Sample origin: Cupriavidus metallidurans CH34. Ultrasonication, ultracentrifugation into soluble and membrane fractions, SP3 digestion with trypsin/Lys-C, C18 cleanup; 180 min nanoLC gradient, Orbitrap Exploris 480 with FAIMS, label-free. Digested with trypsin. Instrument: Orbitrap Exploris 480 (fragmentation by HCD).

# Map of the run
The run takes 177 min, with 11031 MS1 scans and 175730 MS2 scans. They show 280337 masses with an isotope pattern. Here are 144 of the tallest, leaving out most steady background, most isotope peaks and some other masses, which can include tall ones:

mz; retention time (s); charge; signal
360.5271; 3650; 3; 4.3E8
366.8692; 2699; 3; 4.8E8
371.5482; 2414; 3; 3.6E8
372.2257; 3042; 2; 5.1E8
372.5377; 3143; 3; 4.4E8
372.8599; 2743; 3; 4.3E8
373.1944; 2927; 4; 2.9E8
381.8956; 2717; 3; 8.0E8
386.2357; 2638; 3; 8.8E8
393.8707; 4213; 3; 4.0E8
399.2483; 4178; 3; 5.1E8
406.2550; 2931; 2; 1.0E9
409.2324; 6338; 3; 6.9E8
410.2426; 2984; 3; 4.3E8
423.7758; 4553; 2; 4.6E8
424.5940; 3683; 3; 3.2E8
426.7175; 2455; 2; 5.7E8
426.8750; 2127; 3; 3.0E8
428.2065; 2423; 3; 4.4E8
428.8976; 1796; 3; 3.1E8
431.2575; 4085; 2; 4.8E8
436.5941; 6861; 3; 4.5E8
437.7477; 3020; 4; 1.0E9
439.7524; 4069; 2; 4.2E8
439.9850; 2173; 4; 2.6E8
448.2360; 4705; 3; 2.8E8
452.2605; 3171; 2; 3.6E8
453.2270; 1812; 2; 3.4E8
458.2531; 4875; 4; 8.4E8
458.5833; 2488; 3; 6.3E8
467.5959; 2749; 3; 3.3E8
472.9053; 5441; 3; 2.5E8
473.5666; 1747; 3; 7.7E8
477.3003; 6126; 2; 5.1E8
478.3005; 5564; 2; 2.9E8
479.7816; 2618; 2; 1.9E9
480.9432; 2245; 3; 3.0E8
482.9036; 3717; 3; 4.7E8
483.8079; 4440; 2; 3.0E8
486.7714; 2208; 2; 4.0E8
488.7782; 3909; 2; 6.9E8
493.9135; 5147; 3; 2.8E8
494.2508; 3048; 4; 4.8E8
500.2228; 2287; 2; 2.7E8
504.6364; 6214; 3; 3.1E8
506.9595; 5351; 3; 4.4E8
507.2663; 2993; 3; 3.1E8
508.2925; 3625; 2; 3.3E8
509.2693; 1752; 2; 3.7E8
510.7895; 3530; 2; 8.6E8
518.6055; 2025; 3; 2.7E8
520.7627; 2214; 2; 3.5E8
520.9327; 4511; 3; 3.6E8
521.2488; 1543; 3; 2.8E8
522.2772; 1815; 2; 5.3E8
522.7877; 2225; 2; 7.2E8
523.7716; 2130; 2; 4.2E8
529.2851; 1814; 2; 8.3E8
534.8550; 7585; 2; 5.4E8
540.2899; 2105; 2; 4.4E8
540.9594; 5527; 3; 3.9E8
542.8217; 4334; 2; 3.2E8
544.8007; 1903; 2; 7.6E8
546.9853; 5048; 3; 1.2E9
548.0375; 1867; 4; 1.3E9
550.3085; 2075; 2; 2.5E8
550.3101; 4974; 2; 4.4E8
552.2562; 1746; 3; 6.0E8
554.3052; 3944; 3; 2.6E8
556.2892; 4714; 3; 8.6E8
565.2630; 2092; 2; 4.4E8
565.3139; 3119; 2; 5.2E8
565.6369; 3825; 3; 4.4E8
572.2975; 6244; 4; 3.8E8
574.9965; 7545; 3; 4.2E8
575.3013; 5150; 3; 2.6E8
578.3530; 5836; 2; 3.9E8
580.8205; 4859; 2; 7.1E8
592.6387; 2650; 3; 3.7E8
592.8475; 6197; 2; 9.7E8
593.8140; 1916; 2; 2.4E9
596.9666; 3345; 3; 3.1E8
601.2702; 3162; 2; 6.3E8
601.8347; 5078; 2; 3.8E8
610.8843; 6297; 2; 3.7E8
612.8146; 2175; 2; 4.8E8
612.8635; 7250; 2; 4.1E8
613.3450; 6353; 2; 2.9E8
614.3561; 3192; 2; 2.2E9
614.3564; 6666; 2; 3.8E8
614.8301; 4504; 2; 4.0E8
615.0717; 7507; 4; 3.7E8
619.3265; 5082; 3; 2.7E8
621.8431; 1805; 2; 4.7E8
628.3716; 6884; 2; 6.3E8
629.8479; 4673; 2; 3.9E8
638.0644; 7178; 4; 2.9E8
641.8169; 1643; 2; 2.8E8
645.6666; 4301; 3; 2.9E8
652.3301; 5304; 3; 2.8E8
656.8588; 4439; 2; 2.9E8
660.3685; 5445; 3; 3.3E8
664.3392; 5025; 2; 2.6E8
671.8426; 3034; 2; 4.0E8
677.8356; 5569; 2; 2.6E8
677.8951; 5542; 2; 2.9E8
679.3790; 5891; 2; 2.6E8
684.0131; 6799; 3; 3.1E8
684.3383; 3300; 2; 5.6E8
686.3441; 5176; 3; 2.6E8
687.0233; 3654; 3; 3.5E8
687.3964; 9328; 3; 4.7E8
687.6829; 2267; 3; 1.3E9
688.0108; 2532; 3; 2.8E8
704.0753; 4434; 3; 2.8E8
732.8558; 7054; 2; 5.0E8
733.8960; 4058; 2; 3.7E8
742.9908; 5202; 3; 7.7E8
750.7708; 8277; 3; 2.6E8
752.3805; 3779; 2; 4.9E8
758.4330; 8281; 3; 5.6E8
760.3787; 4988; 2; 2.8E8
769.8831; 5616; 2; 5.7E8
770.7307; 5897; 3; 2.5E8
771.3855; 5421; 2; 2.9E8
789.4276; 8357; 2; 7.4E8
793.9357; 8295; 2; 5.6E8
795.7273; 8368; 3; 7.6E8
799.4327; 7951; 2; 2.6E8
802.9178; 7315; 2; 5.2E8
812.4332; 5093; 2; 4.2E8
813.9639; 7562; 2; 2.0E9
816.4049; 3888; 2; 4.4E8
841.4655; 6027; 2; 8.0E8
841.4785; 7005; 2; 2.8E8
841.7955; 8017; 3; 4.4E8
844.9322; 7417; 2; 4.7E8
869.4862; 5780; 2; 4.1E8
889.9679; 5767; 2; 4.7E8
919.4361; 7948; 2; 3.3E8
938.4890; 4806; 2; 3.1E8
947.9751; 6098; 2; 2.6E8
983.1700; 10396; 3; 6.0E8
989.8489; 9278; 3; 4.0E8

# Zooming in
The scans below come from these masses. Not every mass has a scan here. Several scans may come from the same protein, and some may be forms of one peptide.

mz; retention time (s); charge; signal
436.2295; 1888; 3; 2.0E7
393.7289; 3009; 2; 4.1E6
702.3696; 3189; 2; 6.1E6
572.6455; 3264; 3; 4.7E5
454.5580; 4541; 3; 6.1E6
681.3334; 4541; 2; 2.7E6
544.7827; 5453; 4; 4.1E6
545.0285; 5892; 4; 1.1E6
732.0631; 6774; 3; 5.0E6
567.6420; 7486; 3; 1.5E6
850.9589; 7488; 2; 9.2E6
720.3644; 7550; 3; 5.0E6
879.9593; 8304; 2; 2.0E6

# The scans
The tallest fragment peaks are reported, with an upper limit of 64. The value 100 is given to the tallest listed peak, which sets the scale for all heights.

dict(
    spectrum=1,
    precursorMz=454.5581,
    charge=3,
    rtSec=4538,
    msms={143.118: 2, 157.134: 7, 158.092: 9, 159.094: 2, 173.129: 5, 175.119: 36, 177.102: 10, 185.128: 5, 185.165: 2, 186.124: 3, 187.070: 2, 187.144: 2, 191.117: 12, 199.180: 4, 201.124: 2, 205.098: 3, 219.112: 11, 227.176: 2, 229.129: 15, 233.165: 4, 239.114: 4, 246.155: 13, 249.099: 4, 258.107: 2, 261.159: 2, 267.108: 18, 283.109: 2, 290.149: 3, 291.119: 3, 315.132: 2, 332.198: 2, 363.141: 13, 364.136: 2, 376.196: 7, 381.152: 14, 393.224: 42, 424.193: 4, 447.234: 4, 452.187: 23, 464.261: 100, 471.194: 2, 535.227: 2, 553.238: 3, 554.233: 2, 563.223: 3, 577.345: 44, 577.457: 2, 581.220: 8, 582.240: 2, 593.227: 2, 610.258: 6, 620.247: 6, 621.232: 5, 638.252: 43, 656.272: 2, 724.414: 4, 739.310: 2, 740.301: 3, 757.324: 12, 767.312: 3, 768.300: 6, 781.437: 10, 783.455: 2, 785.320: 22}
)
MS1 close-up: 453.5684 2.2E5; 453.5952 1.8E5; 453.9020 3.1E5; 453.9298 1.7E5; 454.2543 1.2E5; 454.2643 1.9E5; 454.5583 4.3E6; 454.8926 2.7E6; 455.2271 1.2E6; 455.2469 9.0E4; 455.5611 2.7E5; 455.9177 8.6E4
Match: HENAEGFLAFAR (99%)
Labelled peaks: 175.119 y1, 246.155 y2, 393.224 y3, 464.261 y4, 577.345 y5, 724.414 y6, 781.437 y7, 267.108 b2, 381.152 b3, 452.187 b4, 291.119 b5(2+), 638.252 b6, 785.320 b7, 158.092 y1-NH3, 229.129 y2-NH3, 376.196 y3-NH3, 447.234 y4-NH3, 249.099 b2-H2O, 363.141 b3-H2O, 563.223 b5-H2O, 620.247 b6-H2O, 767.312 b7-H2O, 768.300 b7-NH3, 239.114 a2, 424.193 a4, 610.258 a6, 757.324 a7, 157.134 int. LA-CO, 177.102 int. GF-CO, 185.128 int. LA, 187.070 int. EG, 191.117 int. AF-CO, 205.098 int. GF, 219.112 int. AF, 233.165 int. FL-CO, 258.107 int. AEG, 261.159 int. FL, 290.149 int. AFA, 315.132 int. ENA, 332.198 int. FLA, 159.094 y1-NH3 isotope

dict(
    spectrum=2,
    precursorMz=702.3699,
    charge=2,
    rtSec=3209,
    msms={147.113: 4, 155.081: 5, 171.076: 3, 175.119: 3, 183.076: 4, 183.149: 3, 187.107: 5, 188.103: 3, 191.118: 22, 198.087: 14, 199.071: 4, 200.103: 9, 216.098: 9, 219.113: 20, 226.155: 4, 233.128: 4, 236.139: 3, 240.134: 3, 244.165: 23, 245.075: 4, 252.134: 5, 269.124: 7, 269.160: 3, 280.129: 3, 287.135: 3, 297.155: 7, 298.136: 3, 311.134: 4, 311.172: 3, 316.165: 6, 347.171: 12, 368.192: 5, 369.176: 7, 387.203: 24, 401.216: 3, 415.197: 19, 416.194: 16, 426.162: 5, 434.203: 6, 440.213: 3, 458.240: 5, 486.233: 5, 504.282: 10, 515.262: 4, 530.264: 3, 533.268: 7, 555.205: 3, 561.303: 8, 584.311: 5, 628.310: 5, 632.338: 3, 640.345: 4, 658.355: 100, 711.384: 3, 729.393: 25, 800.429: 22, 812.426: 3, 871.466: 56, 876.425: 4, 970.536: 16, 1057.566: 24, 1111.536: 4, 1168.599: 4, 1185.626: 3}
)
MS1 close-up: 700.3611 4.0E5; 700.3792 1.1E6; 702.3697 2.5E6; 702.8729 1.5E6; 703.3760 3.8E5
Match: FAQSVAAAPGPYPK (99%)
Labelled peaks: 147.113 y1, 244.165 y2, 504.282 y4, 561.303 y5, 658.355 y6, 729.393 y7, 800.429 y8, 871.466 y9, 970.536 y10, 1057.566 y11, 1185.626 y12, 219.113 b2, 347.171 b3, 434.203 b4, 533.268 b5, 226.155 y2-H2O, 1168.599 y12-NH3, 584.311 y12-H2O(2+), 416.194 b4-H2O, 515.262 b5-H2O, 191.118 a2, 155.081 int. PG, 187.107 int. SV, 188.103 int. QS-CO, 198.087 int. QS-H2O, 200.103 int. AQ, 216.098 int. QS, 240.134 int. AAP, 252.134 int. PGP, 269.124 int. AQS-H2O, 287.135 int. AQS, 297.155 int. AAPG, 311.172 int. AAAP, 415.197 int. PGPY

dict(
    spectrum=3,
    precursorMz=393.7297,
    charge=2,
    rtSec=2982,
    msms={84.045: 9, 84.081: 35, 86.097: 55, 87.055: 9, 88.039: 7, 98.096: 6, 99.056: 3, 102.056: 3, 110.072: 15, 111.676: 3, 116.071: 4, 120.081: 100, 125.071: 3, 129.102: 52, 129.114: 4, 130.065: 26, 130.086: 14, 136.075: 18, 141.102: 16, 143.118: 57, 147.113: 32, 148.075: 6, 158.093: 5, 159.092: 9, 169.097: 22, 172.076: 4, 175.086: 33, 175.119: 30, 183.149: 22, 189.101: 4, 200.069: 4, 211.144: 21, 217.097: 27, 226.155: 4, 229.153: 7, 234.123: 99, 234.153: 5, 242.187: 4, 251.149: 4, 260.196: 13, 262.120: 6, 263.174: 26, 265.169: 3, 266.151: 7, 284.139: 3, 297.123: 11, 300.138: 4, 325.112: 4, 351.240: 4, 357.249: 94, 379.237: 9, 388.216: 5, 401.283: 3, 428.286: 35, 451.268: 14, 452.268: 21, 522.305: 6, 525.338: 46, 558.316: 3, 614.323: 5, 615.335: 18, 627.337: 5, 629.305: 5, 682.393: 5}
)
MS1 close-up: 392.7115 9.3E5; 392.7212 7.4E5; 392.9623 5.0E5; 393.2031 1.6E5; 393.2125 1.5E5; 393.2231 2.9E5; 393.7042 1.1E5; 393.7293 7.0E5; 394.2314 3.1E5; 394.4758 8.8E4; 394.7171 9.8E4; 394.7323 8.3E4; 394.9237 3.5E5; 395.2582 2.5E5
Match: NFPAPLK (98%)
Labelled peaks: 147.113 y1, 260.196 y2, 357.249 y3, 428.286 y4, 525.338 y5, 263.174 y5(2+), 262.120 b2, 129.102 y1-H2O, 130.086 y1-NH3, 242.187 y2-H2O, 87.055 a1, 234.123 a2, 141.102 int. PA-CO, 169.097 int. PA, 183.149 int. PL-CO, 211.144 int. PL, 266.151 int. PAP, 84.081 imm K-NH3, 86.097 imm L/I, 120.081 imm F

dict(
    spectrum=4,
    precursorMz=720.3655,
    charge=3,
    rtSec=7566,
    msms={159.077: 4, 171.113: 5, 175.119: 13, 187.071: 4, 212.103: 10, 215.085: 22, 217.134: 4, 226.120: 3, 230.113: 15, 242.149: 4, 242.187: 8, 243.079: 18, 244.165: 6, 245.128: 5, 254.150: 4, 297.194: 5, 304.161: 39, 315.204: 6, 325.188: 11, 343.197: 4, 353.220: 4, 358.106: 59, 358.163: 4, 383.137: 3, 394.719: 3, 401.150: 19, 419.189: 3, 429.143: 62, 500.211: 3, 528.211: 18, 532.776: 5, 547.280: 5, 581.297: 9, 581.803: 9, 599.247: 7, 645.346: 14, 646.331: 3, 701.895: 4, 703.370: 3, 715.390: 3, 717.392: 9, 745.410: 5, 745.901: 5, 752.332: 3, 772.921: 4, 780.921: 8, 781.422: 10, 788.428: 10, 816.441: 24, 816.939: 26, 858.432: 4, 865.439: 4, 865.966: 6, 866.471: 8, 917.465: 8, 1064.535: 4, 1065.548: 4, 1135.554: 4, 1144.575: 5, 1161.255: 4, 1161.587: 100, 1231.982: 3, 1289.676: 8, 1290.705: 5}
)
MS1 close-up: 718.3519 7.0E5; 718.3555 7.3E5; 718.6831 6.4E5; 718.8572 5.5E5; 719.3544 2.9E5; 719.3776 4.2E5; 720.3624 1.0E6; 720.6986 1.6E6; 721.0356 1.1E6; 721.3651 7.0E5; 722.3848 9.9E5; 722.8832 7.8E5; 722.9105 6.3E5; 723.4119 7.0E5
Match: C(pyrocam)VDAVAASLKPFEAGLKDER (75%)
Labelled peaks: 175.119 y1, 304.161 y2, 419.189 y3, 547.280 y4, 717.392 y6, 788.428 y7, 394.719 y7(2+), 917.465 y8, 1064.535 y9, 532.776 y9(2+), 1161.587 y10, 581.297 y10(2+), 1289.676 y11, 645.346 y11(2+), 701.895 y12(2+), 745.410 y13(2+), 780.921 y14(2+), 816.441 y15(2+), 865.966 y16(2+), 243.079 b2, 358.106 b3, 429.143 b4, 528.211 b5, 599.247 b6, 1144.575 y10-NH3, 215.085 a2, 401.150 a4, 159.077 int. AS, 171.113 int. AV, 187.071 int. DA, 212.103 int. AAS-H2O, 217.134 int. PF-CO, 230.113 int. AAS, 242.149 int. AVA, 242.187 int. LK, 245.128 int. PF, 343.197 int. AASL, 581.803 y10(2+) isotope, 781.422 y14(2+) isotope, 816.939 y15(2+) isotope, 866.471 y16(2+) isotope, 1065.548 y9 isotope

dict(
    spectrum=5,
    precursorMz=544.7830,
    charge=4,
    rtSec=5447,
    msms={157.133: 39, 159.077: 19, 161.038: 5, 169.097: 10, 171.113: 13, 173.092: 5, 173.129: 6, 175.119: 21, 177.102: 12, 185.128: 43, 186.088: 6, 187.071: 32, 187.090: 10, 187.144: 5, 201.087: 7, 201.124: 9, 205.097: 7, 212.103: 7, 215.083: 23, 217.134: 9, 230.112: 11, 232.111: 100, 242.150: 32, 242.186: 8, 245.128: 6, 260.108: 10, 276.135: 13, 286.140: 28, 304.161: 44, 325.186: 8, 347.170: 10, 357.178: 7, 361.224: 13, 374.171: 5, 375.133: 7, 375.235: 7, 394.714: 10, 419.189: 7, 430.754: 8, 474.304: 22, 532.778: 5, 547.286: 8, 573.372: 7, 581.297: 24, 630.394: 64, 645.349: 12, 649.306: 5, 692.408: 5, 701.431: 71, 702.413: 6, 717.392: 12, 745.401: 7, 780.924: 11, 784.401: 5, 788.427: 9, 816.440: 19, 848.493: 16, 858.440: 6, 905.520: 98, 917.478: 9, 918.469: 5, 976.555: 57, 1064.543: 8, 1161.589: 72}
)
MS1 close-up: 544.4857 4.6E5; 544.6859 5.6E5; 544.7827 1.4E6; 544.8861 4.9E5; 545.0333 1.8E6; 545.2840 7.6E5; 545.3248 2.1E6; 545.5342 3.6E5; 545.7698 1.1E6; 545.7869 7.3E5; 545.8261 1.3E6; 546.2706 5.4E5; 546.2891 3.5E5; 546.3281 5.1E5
Match: C(cam)VDAVAASLKPFEAGLKDER (99%)
Labelled peaks: 175.119 y1, 304.161 y2, 419.189 y3, 547.286 y4, 717.392 y6, 788.427 y7, 394.714 y7(2+), 917.478 y8, 1064.543 y9, 532.778 y9(2+), 1161.589 y10, 581.297 y10(2+), 645.349 y11(2+), 745.401 y13(2+), 780.924 y14(2+), 816.440 y15(2+), 260.108 b2, 375.133 b3, 232.111 a2, 212.103 int. AAS-H2O, 230.112 int. AAS, 286.140 int. VDA, 357.178 int. DAVA, 374.171 int. PFE
Likely co-fragmented peptide: IAGFAGVVLSR (2+), giving 185.128 b2, 242.150 b3, 375.235 y3, 474.304 y4, 573.372 y5, 630.394 y6, 701.431 y7, 905.520 y9, 976.555 y10

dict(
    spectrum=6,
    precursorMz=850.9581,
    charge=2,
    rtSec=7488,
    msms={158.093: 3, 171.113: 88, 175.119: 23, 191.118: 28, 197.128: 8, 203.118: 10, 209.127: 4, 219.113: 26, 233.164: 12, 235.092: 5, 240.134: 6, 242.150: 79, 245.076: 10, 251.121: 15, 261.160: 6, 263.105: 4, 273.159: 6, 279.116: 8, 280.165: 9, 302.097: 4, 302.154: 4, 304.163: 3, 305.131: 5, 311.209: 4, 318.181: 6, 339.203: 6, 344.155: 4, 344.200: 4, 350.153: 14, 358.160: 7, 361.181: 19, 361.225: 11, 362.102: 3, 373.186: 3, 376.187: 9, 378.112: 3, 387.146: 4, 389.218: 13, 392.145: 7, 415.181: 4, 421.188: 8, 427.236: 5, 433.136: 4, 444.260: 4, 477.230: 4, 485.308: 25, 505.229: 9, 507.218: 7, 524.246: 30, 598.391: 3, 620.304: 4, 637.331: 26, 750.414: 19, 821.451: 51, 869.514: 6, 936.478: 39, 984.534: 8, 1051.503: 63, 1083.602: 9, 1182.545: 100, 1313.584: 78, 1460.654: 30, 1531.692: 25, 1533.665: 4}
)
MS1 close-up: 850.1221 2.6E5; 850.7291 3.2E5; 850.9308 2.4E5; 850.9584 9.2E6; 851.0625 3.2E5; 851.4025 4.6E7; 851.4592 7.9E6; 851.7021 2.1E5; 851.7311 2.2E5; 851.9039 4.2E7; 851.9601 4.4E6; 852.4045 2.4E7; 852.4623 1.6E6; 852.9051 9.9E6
Match: LFDEIVDGDVLPAAVK (90%)
Labelled peaks: 485.308 y5, 598.391 y6, 869.514 y9, 984.534 y10, 1083.602 y11, 261.160 b2, 376.187 b3, 505.229 b4, 233.164 a2
Likely co-fragmented peptide: AVAFMMDDALLYGER (2+), giving 171.113 b2, 175.119 y1, 242.150 b3, 304.163 y2, 361.181 y3, 389.218 b4, 524.246 y4, 637.331 y5, 750.414 y6, 821.451 y7, 936.478 y8, 1051.503 y9, 1182.545 y10, 1313.584 y11, 1460.654 y12, 1531.692 y13

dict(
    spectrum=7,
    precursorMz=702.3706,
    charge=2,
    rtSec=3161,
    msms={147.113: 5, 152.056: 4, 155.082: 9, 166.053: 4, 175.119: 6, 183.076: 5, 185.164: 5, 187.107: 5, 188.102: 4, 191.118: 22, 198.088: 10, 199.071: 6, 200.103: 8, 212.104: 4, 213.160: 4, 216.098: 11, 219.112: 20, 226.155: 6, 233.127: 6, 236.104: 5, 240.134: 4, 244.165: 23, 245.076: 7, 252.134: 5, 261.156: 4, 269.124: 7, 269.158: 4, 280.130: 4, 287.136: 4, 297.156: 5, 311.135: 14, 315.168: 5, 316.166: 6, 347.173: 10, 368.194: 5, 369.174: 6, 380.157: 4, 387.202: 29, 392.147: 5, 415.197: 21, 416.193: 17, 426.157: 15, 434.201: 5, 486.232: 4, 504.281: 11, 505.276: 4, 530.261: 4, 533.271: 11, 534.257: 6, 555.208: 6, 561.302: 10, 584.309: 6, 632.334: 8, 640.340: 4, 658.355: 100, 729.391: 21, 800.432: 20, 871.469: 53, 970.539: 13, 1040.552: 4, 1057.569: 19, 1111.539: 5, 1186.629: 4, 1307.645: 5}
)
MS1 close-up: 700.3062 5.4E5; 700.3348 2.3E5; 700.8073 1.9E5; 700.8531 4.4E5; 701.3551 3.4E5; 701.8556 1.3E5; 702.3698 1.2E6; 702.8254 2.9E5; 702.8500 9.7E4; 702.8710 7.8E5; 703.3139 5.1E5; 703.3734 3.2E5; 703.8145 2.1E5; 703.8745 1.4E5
The same precursor as scan 2. Recurring here: that scan's y4, y5, y6, y7, y8, y9, y10 and y11.
Match: FAQSVAAAPGPYPK (99%)
Labelled peaks: 147.113 y1, 244.165 y2, 504.281 y4, 561.302 y5, 658.355 y6, 729.391 y7, 800.432 y8, 871.469 y9, 970.539 y10, 1057.569 y11, 219.112 b2, 347.173 b3, 434.201 b4, 533.271 b5, 226.155 y2-H2O, 1040.552 y11-NH3, 584.309 y12-H2O(2+), 416.193 b4-H2O, 191.118 a2, 505.276 a5, 155.082 int. PG, 187.107 int. SV, 188.102 int. QS-CO, 198.088 int. QS-H2O, 200.103 int. AQ, 216.098 int. QS, 240.134 int. AAP, 252.134 int. PGP, 269.124 int. AQS-H2O, 287.136 int. AQS, 297.156 int. AAPG, 315.168 int. QSV, 415.197 int. PGPY

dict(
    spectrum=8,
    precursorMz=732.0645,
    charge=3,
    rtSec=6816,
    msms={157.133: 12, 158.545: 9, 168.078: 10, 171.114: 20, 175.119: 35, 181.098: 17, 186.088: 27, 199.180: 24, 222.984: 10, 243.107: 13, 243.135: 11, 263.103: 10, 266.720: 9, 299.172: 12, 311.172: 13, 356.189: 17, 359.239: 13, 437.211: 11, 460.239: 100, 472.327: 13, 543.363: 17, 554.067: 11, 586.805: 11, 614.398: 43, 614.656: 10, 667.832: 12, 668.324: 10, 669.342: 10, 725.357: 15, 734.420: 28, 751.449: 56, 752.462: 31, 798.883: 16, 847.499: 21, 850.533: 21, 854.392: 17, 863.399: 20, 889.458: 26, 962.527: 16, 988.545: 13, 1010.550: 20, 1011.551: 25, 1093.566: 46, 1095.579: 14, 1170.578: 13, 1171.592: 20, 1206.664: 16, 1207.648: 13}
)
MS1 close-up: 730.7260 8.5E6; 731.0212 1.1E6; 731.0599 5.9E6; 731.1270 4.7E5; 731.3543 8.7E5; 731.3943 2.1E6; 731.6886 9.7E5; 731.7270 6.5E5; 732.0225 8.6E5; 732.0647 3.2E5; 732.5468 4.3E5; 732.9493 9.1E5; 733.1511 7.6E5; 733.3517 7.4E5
Match: LIGLEHALN(deam)MIVSGTAIPSEK (90%)
Labelled peaks: 460.239 y4, 889.458 y9, 734.420 b7, 847.499 b8, 962.527 b9, 1093.566 b10, 1206.664 b11, 199.180 a2, 437.211 int. GLEH

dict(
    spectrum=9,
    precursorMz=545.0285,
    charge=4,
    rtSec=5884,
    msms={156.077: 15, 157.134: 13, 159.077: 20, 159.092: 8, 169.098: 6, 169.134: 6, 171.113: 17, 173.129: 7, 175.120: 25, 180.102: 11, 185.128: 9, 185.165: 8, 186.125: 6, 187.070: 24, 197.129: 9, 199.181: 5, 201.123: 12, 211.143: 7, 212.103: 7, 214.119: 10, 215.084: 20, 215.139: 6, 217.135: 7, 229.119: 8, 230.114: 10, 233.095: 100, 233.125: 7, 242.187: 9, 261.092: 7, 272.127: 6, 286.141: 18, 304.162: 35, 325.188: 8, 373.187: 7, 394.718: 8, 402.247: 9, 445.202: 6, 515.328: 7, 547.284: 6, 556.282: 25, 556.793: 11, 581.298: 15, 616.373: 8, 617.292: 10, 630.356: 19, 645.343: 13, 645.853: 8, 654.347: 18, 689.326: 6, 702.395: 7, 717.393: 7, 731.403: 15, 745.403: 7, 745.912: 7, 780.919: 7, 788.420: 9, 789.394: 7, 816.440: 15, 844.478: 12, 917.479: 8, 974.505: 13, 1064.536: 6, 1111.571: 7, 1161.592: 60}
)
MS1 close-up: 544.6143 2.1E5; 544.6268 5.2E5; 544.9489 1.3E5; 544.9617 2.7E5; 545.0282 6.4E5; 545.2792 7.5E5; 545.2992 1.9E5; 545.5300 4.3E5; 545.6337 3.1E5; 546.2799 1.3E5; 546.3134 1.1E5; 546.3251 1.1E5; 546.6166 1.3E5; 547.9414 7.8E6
Match: C(cam)VDAVAASLKPFEAGLKDER via the M+1 peak (90%)
Labelled peaks: 175.120 y1, 304.162 y2, 547.284 y4, 717.393 y6, 788.420 y7, 394.718 y7(2+), 917.479 y8, 1064.536 y9, 1161.592 y10, 581.298 y10(2+), 645.343 y11(2+), 745.403 y13(2+), 780.919 y14(2+), 816.440 y15(2+), 556.793 b11(2+), 212.103 int. AAS-H2O, 230.114 int. AAS, 286.141 int. VDA

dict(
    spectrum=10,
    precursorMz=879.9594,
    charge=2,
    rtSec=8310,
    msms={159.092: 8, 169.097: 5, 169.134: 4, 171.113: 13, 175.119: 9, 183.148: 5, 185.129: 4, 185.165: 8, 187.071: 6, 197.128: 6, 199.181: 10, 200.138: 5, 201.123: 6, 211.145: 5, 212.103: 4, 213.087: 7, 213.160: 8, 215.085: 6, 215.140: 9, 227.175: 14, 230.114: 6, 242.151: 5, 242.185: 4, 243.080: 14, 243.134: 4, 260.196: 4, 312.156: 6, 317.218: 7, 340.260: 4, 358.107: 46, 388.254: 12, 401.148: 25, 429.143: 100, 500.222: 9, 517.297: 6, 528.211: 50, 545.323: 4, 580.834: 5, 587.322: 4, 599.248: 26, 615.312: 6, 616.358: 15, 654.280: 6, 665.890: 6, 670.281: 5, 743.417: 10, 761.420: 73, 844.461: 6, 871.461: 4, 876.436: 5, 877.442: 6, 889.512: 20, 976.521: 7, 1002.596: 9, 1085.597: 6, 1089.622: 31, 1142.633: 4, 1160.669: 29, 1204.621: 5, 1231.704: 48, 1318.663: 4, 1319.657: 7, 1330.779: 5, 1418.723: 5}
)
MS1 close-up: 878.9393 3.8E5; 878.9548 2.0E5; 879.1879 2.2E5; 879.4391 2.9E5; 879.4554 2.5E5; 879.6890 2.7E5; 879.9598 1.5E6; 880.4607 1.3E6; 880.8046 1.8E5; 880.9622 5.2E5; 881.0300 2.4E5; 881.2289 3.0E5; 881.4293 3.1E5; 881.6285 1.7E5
Match: C(pyrocam)VDAVAASLKPFEAGLK (75%)
Labelled peaks: 260.196 y2, 317.218 y3, 388.254 y4, 517.297 y5, 761.420 y7, 889.512 y8, 1002.596 y9, 1089.622 y10, 545.323 y10(2+), 1160.669 y11, 580.834 y11(2+), 1231.704 y12, 616.358 y12(2+), 1330.779 y13, 665.890 y13(2+), 243.080 b2, 358.107 b3, 429.143 b4, 528.211 b5, 599.248 b6, 670.281 b7, 242.185 y2-H2O, 215.085 a2, 401.148 a4, 171.113 int. AV, 187.071 int. DA, 201.123 int. SL, 212.103 int. AAS-H2O, 230.114 int. AAS, 242.151 int. AVA, 615.312 int. PFEAGL

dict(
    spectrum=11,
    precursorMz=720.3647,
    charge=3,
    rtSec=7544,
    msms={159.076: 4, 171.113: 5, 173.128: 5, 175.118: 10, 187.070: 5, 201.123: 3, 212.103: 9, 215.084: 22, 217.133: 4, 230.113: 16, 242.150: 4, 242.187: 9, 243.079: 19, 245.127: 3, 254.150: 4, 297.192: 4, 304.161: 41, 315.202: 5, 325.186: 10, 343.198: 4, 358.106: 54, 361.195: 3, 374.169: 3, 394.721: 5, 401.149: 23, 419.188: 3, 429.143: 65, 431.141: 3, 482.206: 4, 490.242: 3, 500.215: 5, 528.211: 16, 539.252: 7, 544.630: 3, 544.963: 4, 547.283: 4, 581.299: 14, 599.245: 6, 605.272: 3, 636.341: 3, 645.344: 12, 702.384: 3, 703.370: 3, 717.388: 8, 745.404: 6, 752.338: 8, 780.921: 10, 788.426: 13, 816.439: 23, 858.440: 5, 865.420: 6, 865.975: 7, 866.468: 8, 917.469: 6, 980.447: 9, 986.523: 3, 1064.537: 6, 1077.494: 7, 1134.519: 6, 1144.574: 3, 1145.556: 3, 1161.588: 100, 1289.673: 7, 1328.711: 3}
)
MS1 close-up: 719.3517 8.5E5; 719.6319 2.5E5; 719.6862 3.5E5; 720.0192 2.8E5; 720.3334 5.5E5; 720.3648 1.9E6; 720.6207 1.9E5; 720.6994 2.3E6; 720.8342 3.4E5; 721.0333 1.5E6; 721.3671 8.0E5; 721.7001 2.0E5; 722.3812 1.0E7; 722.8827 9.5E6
Compared with scan 5, this peptide measures about 17.03 Da lighter. The peaks in common include that scan's y8, y9, y10, y10(2+), y11(2+), y13(2+), y14(2+) and y15(2+). Moved by the same mass: scan 5's b2 to 243.079, b3 to 358.106.
Match: C(pyrocam)VDAVAASLKPFEAGLKDER (75%)
Labelled peaks: 175.118 y1, 304.161 y2, 419.188 y3, 547.283 y4, 717.388 y6, 788.426 y7, 917.469 y8, 1064.537 y9, 1161.588 y10, 581.299 y10(2+), 1289.673 y11, 645.344 y11(2+), 745.404 y13(2+), 780.921 y14(2+), 816.439 y15(2+), 865.975 y16(2+), 243.079 b2, 358.106 b3, 429.143 b4, 528.211 b5, 599.245 b6, 636.341 y11-H2O(2+), 215.084 a2, 401.149 a4, 500.215 a5, 159.076 int. AS, 171.113 int. AV, 173.128 int. SL-CO, 187.070 int. DA, 201.123 int. SL, 212.103 int. AAS-H2O, 217.133 int. PF-CO, 230.113 int. AAS, 242.150 int. AVA, 242.187 int. LK, 245.127 int. PF, 343.198 int. AASL, 374.169 int. PFE

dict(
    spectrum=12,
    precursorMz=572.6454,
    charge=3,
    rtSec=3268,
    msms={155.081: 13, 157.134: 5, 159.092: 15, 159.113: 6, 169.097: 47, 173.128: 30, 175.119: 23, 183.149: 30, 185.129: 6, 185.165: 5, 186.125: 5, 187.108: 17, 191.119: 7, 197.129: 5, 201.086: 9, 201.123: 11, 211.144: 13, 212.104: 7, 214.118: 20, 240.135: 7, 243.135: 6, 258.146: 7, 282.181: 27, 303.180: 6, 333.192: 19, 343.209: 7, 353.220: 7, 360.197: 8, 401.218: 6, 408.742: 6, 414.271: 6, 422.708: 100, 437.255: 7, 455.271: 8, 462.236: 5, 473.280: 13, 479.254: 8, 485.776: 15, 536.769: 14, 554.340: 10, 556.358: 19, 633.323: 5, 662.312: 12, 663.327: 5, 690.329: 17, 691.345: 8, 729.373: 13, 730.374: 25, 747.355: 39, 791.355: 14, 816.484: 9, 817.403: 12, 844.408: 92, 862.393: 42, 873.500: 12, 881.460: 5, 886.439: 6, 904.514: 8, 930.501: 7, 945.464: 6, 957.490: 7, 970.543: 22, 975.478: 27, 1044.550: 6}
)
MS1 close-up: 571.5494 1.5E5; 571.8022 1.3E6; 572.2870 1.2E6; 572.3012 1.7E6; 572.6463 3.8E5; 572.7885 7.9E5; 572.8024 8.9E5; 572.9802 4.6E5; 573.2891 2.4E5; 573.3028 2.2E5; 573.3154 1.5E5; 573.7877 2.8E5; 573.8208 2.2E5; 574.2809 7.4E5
Match: FAQSVAAAPGPYPK(cam)VR (40%)
Labelled peaks: 175.119 y1, 556.358 y4, 816.484 y6, 408.742 y6(2+), 873.500 y7, 437.255 y7(2+), 970.543 y8, 485.776 y8(2+), 191.119 a2

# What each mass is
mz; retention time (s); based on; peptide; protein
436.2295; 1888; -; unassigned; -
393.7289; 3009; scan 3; NFPAPLK; fadB
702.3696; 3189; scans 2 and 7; FAQSVAAAPGPYPK; fadB
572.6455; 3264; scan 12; FAQSVAAAPGPYPK(cam)VR (only a guess); fadB, if the peptide is right
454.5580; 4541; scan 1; HENAEGFLAFAR; fadB
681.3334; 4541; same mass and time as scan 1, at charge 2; HENAEGFLAFAR; fadB
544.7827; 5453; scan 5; C(cam)VDAVAASLKPFEAGLKDER; fadB
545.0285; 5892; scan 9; C(cam)VDAVAASLKPFEAGLKDER via the M+1 peak; fadB
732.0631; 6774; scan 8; LIGLEHALN(deam)MIVSGTAIPSEK; fadB
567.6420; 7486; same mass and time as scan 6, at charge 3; LFDEIVDGDVLPAAVK; fadB
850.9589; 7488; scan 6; LFDEIVDGDVLPAAVK; fadB
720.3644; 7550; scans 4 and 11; C(pyrocam)VDAVAASLKPFEAGLKDER (uncertain); fadB, if the peptide is right
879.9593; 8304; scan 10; C(pyrocam)VDAVAASLKPFEAGLK (uncertain); fadB, if the peptide is right

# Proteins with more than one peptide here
- Scans 1, 2, 3, 5, 6, 7, 8 and 9: 6 peptides of Fused 3-hydroxybutyryl-CoA epimerase and delta(3)-cis-delta(2)-trans-enoyl-CoA isomerase and enoyl-CoA hydratase 3-hydroxyacyl-CoA dehydrogenase (fadB, Q1LM92). These scans cover residues 143-163, 169-198, 206-217 and 226-252 of its 693 residues. Scans 4, 10, 11 and 12 may belong here too.